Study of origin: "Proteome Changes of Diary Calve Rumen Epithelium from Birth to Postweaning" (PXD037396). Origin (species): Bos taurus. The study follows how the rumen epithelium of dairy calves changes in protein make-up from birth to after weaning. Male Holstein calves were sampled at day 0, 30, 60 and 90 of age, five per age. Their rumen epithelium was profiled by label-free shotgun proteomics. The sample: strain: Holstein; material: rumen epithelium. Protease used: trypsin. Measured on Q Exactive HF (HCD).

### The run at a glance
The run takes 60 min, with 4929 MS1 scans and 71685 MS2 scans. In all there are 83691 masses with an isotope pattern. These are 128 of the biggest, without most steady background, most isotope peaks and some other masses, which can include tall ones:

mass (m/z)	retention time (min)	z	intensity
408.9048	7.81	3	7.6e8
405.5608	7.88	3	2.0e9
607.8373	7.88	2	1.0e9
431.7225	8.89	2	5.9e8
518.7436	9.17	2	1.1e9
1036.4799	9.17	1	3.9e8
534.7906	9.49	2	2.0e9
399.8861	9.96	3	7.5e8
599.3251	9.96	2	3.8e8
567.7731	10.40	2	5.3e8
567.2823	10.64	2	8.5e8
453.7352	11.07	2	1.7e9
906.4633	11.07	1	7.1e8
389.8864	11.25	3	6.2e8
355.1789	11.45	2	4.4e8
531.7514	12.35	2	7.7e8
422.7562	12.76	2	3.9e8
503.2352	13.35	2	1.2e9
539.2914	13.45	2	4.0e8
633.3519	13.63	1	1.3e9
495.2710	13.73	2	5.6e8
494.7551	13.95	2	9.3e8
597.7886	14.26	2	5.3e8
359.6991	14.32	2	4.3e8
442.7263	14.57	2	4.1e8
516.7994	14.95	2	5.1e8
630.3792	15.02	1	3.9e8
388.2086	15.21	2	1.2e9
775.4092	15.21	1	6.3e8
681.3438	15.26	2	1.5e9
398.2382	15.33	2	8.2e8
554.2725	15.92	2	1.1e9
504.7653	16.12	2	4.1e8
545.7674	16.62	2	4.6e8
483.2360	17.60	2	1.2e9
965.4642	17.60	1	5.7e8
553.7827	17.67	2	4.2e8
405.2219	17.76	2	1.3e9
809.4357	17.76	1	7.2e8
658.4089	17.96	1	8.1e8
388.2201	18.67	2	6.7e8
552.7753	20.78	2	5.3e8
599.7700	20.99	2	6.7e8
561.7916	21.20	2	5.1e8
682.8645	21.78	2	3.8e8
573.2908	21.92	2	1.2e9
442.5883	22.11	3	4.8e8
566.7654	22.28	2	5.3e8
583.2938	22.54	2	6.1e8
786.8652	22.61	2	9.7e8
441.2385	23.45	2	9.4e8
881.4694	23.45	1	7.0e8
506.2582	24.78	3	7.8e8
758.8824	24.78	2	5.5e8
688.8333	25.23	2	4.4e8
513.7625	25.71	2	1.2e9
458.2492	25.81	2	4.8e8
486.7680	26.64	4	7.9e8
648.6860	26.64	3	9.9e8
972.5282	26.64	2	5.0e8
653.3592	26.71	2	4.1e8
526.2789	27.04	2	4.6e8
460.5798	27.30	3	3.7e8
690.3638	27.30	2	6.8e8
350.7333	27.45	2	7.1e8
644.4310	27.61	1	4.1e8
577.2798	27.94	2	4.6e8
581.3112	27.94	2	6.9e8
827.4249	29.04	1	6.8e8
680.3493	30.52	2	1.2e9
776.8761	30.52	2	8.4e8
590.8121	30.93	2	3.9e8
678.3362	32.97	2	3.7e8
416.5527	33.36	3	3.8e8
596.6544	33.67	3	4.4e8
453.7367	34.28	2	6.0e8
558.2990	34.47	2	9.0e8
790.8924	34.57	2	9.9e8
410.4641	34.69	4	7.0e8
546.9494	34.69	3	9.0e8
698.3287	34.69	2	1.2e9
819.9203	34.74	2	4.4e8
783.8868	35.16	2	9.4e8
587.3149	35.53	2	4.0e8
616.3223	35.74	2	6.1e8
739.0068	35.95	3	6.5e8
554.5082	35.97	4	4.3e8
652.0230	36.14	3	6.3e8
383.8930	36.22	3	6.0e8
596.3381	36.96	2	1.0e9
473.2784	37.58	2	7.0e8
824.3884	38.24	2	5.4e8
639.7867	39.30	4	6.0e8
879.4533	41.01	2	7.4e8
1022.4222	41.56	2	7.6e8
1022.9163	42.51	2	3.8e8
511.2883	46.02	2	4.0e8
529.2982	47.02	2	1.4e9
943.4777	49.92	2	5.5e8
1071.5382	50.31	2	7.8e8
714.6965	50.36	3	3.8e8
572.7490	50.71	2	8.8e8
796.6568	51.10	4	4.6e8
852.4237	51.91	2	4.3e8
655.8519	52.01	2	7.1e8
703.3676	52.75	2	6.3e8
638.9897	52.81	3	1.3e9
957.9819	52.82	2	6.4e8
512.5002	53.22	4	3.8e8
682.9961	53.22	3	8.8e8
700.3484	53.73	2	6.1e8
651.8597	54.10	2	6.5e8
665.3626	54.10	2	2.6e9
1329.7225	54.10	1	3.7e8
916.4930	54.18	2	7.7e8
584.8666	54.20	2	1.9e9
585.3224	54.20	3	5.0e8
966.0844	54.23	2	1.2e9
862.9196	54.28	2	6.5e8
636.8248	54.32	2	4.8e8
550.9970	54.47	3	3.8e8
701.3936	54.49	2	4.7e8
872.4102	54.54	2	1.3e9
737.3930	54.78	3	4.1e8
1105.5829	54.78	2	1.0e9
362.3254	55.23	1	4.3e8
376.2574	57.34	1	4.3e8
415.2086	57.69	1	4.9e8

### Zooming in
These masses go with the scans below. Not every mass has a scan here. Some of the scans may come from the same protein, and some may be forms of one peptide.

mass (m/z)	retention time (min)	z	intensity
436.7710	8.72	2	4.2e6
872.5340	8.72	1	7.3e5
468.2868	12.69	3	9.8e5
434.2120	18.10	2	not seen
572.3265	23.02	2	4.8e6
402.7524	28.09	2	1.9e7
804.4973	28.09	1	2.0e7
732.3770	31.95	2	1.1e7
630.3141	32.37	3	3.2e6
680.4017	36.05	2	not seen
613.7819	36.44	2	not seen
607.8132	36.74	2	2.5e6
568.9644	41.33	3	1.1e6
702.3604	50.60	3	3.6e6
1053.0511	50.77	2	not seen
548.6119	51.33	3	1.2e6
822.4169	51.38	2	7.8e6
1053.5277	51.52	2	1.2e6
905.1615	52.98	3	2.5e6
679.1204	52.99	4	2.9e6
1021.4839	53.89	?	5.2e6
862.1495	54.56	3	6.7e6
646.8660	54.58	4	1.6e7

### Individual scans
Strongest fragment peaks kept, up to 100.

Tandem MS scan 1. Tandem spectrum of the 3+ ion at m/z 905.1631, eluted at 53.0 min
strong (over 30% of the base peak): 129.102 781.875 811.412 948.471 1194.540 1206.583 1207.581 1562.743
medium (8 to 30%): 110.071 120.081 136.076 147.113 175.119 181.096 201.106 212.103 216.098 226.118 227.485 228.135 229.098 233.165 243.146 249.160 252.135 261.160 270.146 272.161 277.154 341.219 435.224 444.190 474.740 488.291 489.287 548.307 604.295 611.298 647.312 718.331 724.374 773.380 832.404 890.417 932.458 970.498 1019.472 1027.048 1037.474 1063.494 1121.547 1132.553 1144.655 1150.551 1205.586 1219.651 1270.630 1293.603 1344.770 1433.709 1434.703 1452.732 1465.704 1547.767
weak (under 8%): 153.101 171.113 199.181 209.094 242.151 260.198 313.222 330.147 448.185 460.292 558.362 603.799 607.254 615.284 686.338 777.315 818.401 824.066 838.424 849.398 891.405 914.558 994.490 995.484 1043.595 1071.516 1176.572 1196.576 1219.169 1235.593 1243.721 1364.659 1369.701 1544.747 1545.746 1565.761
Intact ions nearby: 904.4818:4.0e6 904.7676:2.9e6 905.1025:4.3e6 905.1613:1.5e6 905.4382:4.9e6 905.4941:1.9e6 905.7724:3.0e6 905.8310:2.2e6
Peak annotations:
  147.11 y1 +K
  260.20 y2 +I
  558.36 y5 +NAL
  914.56 y8 +DKI
  1043.60 y9 +E
  1144.66 y10 +T
  1243.72 y11 +V
  1344.77 y12 +T
  970.50 y17 2+
  1027.05 y18 2+ +L
  1219.17 y22 2+
  277.15 b2 +IY
  435.22 b4 +SA
  548.31 b5 +L
  1270.63 b11
  1369.70 b12 +V
  129.10 y1-H2O
  1452.73 b13-H2O
  249.16 a2
  110.07 imm(H)
  136.08 imm(Y)
First choice: IYSALILHDDEVTVTEDKINALIK, firm

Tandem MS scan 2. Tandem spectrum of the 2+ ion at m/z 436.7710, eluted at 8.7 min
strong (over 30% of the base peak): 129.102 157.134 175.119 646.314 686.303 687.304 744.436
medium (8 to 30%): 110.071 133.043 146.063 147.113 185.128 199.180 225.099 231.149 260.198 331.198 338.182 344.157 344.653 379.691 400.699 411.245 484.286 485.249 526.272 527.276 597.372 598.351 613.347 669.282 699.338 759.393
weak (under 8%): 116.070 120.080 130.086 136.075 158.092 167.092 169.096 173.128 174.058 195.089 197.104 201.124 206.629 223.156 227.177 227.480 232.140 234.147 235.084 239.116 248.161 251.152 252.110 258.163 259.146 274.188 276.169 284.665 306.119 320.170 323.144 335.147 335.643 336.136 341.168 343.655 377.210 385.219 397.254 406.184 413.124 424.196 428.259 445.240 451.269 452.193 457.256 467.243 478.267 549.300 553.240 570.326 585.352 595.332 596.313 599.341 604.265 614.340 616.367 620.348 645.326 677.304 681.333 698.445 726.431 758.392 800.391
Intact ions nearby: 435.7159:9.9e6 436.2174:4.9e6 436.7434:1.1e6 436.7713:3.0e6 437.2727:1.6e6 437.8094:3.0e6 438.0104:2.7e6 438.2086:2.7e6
Peak annotations:
  147.11 y1 +K
  260.20 y2 +I
  397.25 y3 +H
  484.29 y4 +S
  597.37 y5 +I
  744.44 y6 +F
  276.17 b2 +KF
  613.35 b5 +ISH
  726.43 b6 +I
  129.10 y1-H2O
  130.09 y1-NH3
  258.16 b2-H2O
  259.15 b2-NH3
  595.33 b5-H2O
  596.31 b5-NH3
  585.35 a5
  428.26 p-NH3 2+
  110.07 imm(H)
  120.08 imm(F)
First choice: KFISHIK, firm

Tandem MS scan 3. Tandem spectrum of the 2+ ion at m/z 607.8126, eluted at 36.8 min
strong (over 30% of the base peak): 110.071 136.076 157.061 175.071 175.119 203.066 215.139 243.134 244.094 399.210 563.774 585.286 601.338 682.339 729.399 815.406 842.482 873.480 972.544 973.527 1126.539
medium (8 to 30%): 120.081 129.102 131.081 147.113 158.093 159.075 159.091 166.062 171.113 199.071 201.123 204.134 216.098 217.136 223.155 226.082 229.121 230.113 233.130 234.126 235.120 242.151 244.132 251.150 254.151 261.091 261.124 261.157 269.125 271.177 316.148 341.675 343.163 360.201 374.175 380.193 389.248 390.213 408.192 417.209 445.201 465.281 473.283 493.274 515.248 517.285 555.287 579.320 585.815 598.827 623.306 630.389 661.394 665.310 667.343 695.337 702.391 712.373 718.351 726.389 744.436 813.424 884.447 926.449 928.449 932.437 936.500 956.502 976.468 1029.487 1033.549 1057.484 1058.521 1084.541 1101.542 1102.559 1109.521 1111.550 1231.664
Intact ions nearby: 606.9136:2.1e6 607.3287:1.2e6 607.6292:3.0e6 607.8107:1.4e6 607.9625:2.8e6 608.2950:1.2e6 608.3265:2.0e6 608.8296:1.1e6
Peak annotations:
  147.11 y1 +K
  261.16 y2 +N
  555.29 y4 +FF
  718.35 y5 +Y
  815.41 y6 +P
  1101.54 y9 +GTQ
  171.11 b2 +LG
  129.10 y1-H2O
  244.13 y2-NH3
  390.21 y3-H2O
  926.45 y7-NH3
  254.15 b3-H2O
  120.08 imm(F)
  136.08 imm(Y)
First choice: LGTQPYFFNK, good

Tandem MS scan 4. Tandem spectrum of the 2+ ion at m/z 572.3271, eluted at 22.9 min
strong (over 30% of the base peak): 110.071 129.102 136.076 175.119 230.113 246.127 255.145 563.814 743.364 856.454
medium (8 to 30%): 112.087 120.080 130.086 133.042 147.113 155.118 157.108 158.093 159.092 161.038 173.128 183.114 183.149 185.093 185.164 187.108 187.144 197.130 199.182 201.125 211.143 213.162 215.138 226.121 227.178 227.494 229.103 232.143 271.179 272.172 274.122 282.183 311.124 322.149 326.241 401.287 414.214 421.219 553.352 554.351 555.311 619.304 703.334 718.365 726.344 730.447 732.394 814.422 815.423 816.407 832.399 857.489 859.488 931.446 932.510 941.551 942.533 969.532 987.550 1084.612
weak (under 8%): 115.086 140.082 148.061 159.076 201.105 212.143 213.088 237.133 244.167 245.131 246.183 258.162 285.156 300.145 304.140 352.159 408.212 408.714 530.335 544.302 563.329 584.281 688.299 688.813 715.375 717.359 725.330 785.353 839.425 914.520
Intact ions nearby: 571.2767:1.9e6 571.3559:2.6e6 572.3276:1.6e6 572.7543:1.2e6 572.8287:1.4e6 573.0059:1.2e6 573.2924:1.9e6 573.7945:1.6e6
Peak annotations:
  175.12 y1 +R
  401.29 y3 +LI
  530.34 y4 +E
  730.45 y6 +SL
  859.49 y7 +E
  987.55 y8 +Q
  414.21 b3 +RQE
  743.36 b6 +SLE
  856.45 b7 +L
  969.53 b8 +I
  157.11 y1-H2O
  158.09 y1-NH3
  271.18 y2-NH3
  726.34 b6-NH3
  839.43 b7-NH3
  715.38 a6
  563.33 p-H2O 2+
  563.81 p-NH3 2+
  112.09 imm(R-NH3)
First choice: RQESLELIR, firm

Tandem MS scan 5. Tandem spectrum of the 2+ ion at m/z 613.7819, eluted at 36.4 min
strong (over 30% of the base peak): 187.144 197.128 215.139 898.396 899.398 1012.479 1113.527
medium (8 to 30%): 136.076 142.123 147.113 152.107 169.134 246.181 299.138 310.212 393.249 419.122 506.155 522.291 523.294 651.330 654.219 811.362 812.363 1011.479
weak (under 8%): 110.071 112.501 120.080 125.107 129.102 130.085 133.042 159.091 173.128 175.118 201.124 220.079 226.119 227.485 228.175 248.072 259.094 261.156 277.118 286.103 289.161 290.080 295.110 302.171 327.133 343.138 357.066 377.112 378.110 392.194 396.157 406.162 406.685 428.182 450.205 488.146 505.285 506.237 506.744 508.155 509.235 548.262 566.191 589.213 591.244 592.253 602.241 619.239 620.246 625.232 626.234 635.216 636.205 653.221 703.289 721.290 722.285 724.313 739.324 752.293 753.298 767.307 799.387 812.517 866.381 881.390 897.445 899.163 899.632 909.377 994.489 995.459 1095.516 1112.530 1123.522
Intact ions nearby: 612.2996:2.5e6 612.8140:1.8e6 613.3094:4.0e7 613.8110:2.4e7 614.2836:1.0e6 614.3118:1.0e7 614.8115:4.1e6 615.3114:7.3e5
Peak annotations:
  147.11 y1 +K
  261.16 y2 +N
  392.19 y3 +M
  505.29 y4 +I
  799.39 y6 +YM
  327.13 b2 +YY
  428.18 b3 +T
  591.24 b4 +Y
  722.29 b5 +M
  129.10 y1-H2O
  130.09 y1-NH3
  299.14 a2
  136.08 imm(Y)
First choice: YYTYMIMNK, good
Further peaks fit a co-eluting peptide: LTLSC(cam)EEFVK (2+, m/z 613.31): b2 215.14, y2 246.18, y3 393.25, y4 522.29, y6 811.36, y7 898.40, y8 1011.48, y9 1112.53

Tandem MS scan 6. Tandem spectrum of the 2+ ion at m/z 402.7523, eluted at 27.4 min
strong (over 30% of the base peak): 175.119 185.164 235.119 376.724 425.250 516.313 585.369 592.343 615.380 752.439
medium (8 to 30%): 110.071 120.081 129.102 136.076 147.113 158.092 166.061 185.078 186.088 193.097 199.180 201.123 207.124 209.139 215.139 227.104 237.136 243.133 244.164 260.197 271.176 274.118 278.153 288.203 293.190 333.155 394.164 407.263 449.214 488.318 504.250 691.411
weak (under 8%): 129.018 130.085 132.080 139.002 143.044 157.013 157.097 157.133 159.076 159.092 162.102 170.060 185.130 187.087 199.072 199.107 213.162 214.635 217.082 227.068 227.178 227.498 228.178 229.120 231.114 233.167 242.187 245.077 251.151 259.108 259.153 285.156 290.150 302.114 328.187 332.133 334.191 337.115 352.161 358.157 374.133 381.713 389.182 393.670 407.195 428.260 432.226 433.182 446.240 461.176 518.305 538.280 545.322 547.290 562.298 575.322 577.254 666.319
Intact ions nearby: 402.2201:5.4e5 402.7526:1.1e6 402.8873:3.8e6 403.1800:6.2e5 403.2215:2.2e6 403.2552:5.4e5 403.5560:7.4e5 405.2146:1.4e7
Peak annotations:
  147.11 y1 +K
  260.20 y2 +I
  407.26 y3 +F
  592.34 y5 +GQ
  691.41 y6 +V
  213.16 b2 +LV
  129.10 y1-H2O
  130.09 y1-NH3
  518.31 y4-NH3
  575.32 y5-NH3
  185.16 a2
  242.19 a3
  120.08 imm(F)
First choice: LVGQFIK, good

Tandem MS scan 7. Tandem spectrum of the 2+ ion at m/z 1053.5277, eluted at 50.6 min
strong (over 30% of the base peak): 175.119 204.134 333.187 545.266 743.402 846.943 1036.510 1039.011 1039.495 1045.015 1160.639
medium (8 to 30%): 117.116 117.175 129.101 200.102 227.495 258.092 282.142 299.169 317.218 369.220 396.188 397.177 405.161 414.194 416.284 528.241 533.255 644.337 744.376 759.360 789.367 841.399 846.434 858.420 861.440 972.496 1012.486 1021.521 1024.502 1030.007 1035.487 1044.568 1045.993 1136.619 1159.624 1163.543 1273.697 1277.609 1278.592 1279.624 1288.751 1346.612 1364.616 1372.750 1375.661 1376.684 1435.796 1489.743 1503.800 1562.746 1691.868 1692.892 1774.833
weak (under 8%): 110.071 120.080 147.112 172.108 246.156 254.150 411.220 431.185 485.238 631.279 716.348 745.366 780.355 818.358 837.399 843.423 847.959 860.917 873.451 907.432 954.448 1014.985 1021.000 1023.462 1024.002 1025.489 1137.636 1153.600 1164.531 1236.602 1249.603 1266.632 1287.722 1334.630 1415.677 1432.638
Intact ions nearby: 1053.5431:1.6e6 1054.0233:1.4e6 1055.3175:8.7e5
Peak annotations:
  147.11 y1 +K
  204.13 y2 +G
  317.22 y3 +L
  416.28 y4 +V
  1159.62 y10
  1287.72 y11 +K
  1691.87 y14 +PC(cam)F
  846.43 y14 2+
  200.10 b2 +QA
  299.17 b3 +V
  414.19 b4 +D
  818.36 b7 +PC(cam)F
  129.10 y1-H2O
  1044.57 y9-H2O
  282.14 b3-NH3
  396.19 b4-H2O
  397.18 b4-NH3
  1025.49 b9-H2O
  780.36 b13-NH3 2+
  172.11 a2
  120.08 imm(F)
  846.94 y14 2+ M+1
First choice: QAVDPC(cam)FKPEFEQIVLGK with an M+1 precursor, good

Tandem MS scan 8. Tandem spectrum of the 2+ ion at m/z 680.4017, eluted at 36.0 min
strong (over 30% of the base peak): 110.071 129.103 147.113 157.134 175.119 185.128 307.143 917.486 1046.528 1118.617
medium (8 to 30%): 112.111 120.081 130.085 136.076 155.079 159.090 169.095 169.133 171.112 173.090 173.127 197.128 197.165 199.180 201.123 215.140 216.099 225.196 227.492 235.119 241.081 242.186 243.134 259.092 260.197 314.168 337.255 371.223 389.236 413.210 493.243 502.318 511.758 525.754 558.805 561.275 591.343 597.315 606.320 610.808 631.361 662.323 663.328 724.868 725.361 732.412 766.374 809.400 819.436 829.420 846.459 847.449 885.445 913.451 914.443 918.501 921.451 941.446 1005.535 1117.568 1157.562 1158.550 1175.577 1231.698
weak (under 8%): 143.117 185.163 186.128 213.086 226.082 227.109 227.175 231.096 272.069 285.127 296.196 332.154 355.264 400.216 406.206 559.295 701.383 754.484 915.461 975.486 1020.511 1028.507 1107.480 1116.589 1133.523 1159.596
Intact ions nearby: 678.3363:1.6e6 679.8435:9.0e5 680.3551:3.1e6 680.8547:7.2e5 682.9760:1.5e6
Peak annotations:
  147.11 y1 +K
  307.14 y2 +C(cam)
  406.21 y3 +V
  493.24 y4 +S
  606.32 y5 +L
  819.44 y7 +NV
  918.50 y8 +V
  1005.54 y9 +S
  1118.62 y10 +I
  1231.70 y11 +L
  242.19 b2 +KL
  355.26 b3 +I
  754.48 b7
  129.10 y1-H2O
  130.09 y1-NH3
  337.26 b3-H2O
First choice: KLISVNVLSVC(cam)K, firm

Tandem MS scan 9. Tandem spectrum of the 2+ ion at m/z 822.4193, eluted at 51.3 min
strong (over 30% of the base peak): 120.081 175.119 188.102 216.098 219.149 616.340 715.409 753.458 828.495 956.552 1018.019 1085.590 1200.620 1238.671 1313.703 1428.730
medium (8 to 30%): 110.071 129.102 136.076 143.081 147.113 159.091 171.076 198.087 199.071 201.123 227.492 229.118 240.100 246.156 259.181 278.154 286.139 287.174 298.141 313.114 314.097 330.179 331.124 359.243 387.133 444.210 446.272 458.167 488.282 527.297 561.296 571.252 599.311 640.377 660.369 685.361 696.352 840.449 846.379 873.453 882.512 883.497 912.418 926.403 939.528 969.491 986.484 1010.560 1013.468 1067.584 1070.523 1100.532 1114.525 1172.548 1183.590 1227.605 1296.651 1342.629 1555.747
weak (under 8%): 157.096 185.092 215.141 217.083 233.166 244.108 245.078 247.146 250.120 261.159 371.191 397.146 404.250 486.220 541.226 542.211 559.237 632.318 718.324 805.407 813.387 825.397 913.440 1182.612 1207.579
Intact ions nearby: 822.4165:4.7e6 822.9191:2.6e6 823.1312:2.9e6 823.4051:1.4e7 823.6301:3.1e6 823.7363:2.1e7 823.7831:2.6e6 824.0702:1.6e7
Peak annotations:
  175.12 y1 +R
  246.16 y2 +A
  359.24 y3 +L
  488.28 y4 +E
  616.34 y5 +Q
  715.41 y6 +V
  828.50 y7 +L
  956.55 y8 +Q
  1085.59 y9 +E
  1200.62 y10 +D
  1313.70 y11 +L
  1428.73 y12 +D
  216.10 b2 +NT
  331.12 b3 +D
  444.21 b4 +L
  559.24 b5 +D
  599.31 y5-NH3
  939.53 y8-NH3
  1067.58 y9-H2O
  1182.61 y10-H2O
  1183.59 y10-NH3
  198.09 b2-H2O
  199.07 b2-NH3
  313.11 b3-H2O
  314.10 b3-NH3
  541.23 b5-H2O
  542.21 b5-NH3
  188.10 a2
  201.12 int(DL-CO)
  217.08 int(TD)
  229.12 int(DL)
  245.08 int(DE)
  371.19 int(EQL)
  486.22 int(LDEQ)
First choice: NTDLDEQLVQELAR, firm
Further peaks fit a co-eluting peptide: FVDGLMIHSGDPVNYYVDTAVR (3+, m/z 823.40): b2 247.15, y4 446.27, y5 561.30, y6 660.37, y9 1100.53, y11 1296.65, y14 1555.75

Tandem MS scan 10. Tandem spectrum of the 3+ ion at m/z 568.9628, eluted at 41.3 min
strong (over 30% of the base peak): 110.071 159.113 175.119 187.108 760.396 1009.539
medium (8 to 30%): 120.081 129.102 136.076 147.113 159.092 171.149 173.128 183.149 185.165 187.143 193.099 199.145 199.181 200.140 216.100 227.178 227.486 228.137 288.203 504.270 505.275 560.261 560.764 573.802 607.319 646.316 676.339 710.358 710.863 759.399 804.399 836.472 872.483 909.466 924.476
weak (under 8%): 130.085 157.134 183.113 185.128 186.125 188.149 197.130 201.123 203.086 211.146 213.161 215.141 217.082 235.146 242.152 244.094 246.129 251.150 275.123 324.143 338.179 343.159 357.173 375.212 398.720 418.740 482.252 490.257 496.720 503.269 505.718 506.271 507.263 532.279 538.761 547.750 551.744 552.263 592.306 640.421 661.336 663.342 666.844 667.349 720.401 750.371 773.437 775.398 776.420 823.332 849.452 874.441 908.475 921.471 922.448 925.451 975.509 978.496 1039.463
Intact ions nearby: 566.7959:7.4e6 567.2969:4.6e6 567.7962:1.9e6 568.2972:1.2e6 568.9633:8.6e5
Peak annotations:
  175.12 y1 +R
  646.32 y5
  759.40 y6 +I
  872.48 y7 +L
  1009.54 y8 +H
  505.28 y8 2+
  573.80 y9 2+ +H
  666.84 y10 2+ +W
  710.36 y11 2+ +S
  187.11 b2 +SV
  159.11 a2
  110.07 imm(H)
  159.09 imm(W)
  667.35 y10 2+ M+1
  710.86 y11 2+ M+1
First choice: SVVSWHHLINEIDR, firm

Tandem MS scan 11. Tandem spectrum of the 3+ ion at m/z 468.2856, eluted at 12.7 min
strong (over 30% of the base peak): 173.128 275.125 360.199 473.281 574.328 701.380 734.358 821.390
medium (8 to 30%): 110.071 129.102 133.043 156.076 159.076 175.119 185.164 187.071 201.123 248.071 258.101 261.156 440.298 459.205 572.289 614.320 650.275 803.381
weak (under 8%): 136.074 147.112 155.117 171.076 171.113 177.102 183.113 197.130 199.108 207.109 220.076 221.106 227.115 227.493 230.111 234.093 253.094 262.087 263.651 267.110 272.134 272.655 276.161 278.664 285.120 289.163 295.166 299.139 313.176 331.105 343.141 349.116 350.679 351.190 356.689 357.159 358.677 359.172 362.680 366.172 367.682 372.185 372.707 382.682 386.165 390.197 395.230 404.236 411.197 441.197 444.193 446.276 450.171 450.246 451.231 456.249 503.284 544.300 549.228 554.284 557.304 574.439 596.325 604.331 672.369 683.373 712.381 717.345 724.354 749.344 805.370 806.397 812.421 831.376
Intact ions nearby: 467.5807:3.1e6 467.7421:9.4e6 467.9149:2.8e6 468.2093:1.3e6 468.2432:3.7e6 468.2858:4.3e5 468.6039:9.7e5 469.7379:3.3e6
Peak annotations: no assignments
First choice: no peptide assigned

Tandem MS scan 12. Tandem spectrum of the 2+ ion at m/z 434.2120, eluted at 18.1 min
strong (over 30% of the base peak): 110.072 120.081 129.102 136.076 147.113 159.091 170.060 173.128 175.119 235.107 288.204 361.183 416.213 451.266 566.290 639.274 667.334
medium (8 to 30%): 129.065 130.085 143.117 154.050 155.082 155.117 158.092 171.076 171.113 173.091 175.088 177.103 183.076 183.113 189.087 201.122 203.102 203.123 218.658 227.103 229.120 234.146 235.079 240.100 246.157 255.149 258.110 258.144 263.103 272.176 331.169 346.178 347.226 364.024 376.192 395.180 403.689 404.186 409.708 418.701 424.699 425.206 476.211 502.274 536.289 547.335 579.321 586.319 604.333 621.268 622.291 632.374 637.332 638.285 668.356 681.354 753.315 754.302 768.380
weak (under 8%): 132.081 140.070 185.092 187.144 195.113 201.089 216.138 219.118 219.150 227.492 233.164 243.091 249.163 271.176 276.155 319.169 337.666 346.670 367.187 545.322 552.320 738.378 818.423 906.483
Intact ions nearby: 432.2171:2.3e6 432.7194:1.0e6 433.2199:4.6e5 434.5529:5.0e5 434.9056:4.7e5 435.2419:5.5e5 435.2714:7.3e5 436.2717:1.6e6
Peak annotations:
  175.12 y1 +R
  288.20 y2 +L
  451.27 y3 +Y
  566.29 y4 +D
  667.33 y5 +T
  738.38 y6 +A
  201.09 b2 +EA
  158.09 y1-NH3
  271.18 y2-NH3
  361.18 y6-NH3 2+
  183.08 b2-H2O
  173.09 a2
  425.21 p-H2O 2+
  136.08 imm(Y)
First choice: EATDYLR, firm

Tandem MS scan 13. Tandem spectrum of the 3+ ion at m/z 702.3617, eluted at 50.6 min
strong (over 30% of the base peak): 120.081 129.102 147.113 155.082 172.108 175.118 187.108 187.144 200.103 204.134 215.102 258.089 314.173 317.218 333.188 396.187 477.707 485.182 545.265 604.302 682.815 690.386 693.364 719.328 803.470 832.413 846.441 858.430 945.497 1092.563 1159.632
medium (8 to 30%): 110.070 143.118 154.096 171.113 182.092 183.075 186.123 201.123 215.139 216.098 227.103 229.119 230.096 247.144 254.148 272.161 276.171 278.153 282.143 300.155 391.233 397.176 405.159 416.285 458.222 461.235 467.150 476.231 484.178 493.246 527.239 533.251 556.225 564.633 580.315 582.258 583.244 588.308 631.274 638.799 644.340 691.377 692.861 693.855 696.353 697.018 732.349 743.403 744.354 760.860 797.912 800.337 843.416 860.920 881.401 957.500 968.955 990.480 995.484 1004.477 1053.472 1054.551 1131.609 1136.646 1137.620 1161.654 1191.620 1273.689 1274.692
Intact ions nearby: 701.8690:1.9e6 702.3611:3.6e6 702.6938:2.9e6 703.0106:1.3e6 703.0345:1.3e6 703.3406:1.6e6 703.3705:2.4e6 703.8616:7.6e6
Peak annotations:
  147.11 y1 +K
  204.13 y2 +G
  317.22 y3 +L
  416.29 y4 +V
  1159.63 y10
  580.32 y10 2+
  797.91 y13 2+ +C(cam)FK
  846.44 y14 2+ +P
  200.10 b2 +QA
  129.10 y1-H2O
  186.12 y2-H2O
  187.11 y2-NH3
  182.09 b2-H2O
  183.08 b2-NH3
  282.14 b3-NH3
  396.19 b4-H2O
  800.34 b7-H2O
  172.11 a2
  696.35 p-H2O 3+
  405.16 int(PC(cam)F)
  533.25 int(PC(cam)FK)
  631.27 int(PEFEQ)
  744.35 int(PEFEQI)
  120.08 imm(F)
First choice: QAVDPC(cam)FKPEFEQIVLGK, good
Further peaks fit a co-eluting peptide: DVVFLIDGSEGVR (2+, m/z 703.36): y1 175.12, b2 215.10, b3 314.17, b4 461.24, y6 604.30, y7 719.33, y8 832.41, y9 945.50, y10 1092.56

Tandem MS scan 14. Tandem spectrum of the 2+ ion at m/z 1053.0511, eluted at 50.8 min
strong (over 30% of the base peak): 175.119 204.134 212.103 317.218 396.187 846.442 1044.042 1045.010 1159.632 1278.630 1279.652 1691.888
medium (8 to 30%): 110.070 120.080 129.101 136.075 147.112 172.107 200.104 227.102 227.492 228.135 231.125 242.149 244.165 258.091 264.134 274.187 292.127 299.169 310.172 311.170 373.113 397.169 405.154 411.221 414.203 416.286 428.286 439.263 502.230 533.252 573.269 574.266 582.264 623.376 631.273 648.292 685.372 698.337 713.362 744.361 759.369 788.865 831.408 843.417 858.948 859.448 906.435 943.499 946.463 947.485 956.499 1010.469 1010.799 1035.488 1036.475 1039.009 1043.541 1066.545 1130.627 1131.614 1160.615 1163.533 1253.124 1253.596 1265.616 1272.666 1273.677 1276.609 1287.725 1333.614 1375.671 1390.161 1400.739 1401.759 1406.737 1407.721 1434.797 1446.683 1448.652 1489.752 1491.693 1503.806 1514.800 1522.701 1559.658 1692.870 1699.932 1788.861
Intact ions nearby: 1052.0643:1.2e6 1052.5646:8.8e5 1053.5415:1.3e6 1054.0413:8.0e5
The same neutral mass as scan 13, at another charge and at about the same time. Shared peaks include scan 13's b2, y1, y2, y3, y4, y10 and y14 2+.
Peak annotations:
  147.11 y1 +K
  204.13 y2 +G
  317.22 y3 +L
  416.29 y4 +V
  1159.63 y10
  1287.73 y11 +K
  1434.80 y12 +F
  1691.89 y14 +PC(cam)
  846.44 y14 2+
  200.10 b2 +QA
  299.17 b3 +V
  414.20 b4 +D
  1448.65 b12
  788.87 b13 2+ +Q
  1788.86 b15 +IV
  129.10 y1-H2O
  396.19 b4-H2O
  397.17 b4-NH3
  1559.66 b13-NH3
  172.11 a2
  1044.04 p-H2O 2+
  533.25 int(PC(cam)FK)
  631.27 int(PEFEQ)
  120.08 imm(F)
First choice: QAVDPC(cam)FKPEFEQIVLGK, good

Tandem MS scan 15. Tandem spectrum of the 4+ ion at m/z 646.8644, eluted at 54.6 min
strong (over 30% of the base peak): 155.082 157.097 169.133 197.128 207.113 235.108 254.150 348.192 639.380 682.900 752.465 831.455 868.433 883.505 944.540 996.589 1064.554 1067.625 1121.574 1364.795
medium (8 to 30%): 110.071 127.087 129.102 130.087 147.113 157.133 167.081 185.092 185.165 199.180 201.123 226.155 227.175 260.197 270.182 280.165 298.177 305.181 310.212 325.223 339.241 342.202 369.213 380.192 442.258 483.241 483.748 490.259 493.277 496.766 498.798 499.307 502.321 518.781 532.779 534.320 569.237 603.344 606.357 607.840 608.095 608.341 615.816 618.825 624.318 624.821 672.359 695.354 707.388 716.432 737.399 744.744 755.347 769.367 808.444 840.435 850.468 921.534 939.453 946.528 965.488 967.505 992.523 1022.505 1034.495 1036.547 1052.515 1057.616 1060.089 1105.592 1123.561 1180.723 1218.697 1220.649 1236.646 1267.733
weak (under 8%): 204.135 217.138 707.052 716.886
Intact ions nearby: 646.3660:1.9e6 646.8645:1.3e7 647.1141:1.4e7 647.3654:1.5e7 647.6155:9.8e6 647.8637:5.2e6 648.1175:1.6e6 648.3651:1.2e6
Peak annotations:
  147.11 y1 +K
  260.20 y2 +I
  502.32 y4 +EL
  639.38 y5 +H
  752.47 y6 +L
  883.51 y7 +M
  442.26 y7 2+
  996.59 y8 +I
  498.80 y8 2+
  1067.63 y9 +A
  534.32 y9 2+
  1267.73 y11 +SI
  1364.80 y12 +P
  682.90 y12 2+
  707.05 y20 3+
  744.74 y21 3+ +L
  607.84 y23 4+ +PV
  157.10 b2 +VG
  254.15 b3 +P
  1064.55 b11
  532.78 b11 2+
  1121.57 b12 +G
  1220.65 b13 +V
  130.09 y1-NH3
  129.10 a2
  226.16 a3
  280.17 int(PSI-H2O)
  298.18 int(PSI)
  310.21 int(PVL)
  369.21 int(PSIA)
  380.19 int(LHE)
  493.28 int(LHEL)
  110.07 imm(H)
  608.10 y23 4+ M+1
  608.34 y23 4+ M+2
  707.39 y20 3+ M+1
First choice: VGPVLSVSHGMGVPSIAIMLHELIK, firm
Further peaks fit a co-eluting peptide: SFLLDLLNATGK (2+, m/z 646.37): y2 204.14, b2 235.11, y3 305.18, b3 348.19, y5 490.26, y6 603.34, y7 716.43, y8 831.46, y9 944.54, y10 1057.62

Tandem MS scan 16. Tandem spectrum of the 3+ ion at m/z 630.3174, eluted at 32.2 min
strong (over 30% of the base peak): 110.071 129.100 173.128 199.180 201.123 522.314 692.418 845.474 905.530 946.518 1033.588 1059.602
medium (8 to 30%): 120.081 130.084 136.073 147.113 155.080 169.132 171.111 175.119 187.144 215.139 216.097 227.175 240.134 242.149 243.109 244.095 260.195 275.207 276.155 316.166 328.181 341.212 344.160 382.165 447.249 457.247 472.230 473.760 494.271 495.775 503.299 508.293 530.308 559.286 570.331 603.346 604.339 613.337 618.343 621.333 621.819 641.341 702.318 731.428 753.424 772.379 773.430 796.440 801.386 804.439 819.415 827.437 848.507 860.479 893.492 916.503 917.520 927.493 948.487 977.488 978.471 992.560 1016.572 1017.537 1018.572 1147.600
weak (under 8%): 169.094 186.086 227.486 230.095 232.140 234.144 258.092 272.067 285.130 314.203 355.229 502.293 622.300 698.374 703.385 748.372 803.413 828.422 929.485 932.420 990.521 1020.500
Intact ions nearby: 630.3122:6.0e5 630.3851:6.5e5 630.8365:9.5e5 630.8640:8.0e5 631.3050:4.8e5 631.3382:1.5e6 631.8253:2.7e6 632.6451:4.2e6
Peak annotations:
  147.11 y1 +K
  260.20 y2 +L
  502.29 y5 +GAN
  603.35 y6 +T
  860.48 y9 +SGL
  1020.50 y10 +C(cam)
  559.29 y11 2+ +P
  494.27 b4
  641.34 b5 +F
  772.38 b6 +M
  129.10 y1-H2O
  130.08 y1-NH3
  110.07 imm(H)
  120.08 imm(F)
First choice: KDIHFMPC(cam)SGLTGANLK, tentative; KDIHFMPC(cam)SGLTGANIK, speculative

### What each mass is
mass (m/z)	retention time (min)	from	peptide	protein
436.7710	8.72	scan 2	KFISHIK	C3
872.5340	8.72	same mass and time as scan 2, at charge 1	KFISHIK	C3
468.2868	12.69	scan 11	unknown	-
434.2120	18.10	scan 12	EATDYLR	DST
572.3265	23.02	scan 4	RQESLELIR	C3
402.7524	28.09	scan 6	LVGQFIK	UPP1
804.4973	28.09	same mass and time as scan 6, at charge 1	LVGQFIK	UPP1
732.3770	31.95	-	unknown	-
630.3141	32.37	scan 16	KDIHFMPC(cam)SGLTGANLK (I or L uncertain)	GSPT1
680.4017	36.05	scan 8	KLISVNVLSVC(cam)K	HSD17B12
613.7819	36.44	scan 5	YYTYMIMNK	C3
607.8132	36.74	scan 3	LGTQPYFFNK	-
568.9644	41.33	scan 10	SVVSWHHLINEIDR	DST
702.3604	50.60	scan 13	QAVDPC(cam)FKPEFEQIVLGK	UPP1
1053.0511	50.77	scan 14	QAVDPC(cam)FKPEFEQIVLGK	UPP1
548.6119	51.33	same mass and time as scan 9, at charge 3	NTDLDEQLVQELAR	UPP1
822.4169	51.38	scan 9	NTDLDEQLVQELAR	UPP1
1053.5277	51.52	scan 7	QAVDPC(cam)FKPEFEQIVLGK with an M+1 precursor	UPP1
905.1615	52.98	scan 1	IYSALILHDDEVTVTEDKINALIK	RPLP1
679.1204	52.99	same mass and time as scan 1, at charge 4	IYSALILHDDEVTVTEDKINALIK	RPLP1
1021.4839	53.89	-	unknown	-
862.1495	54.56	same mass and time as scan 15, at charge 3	VGPVLSVSHGMGVPSIAIMLHELIK	UPP1
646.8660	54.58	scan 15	VGPVLSVSHGMGVPSIAIMLHELIK	UPP1

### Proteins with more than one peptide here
- Scans 2, 4 and 5: 3 peptides of Complement C3 (C3, Q2UVX4). These scans cover residues 487-495, 1041-1049 and 1581-1587 of its 1661 residues.
- Scans 6, 7, 9, 13, 14 and 15: 4 peptides of Uridine phosphorylase (UPP1, A5PJH9). These scans cover residues 99-123, 156-173, 178-191 and 297-303 of its 309 residues.
- Scans 10 and 12: 2 peptides of Dystonin (DST, A0AAA9SX66). These scans cover residues 490-496 and 649-662 of its 7267 residues.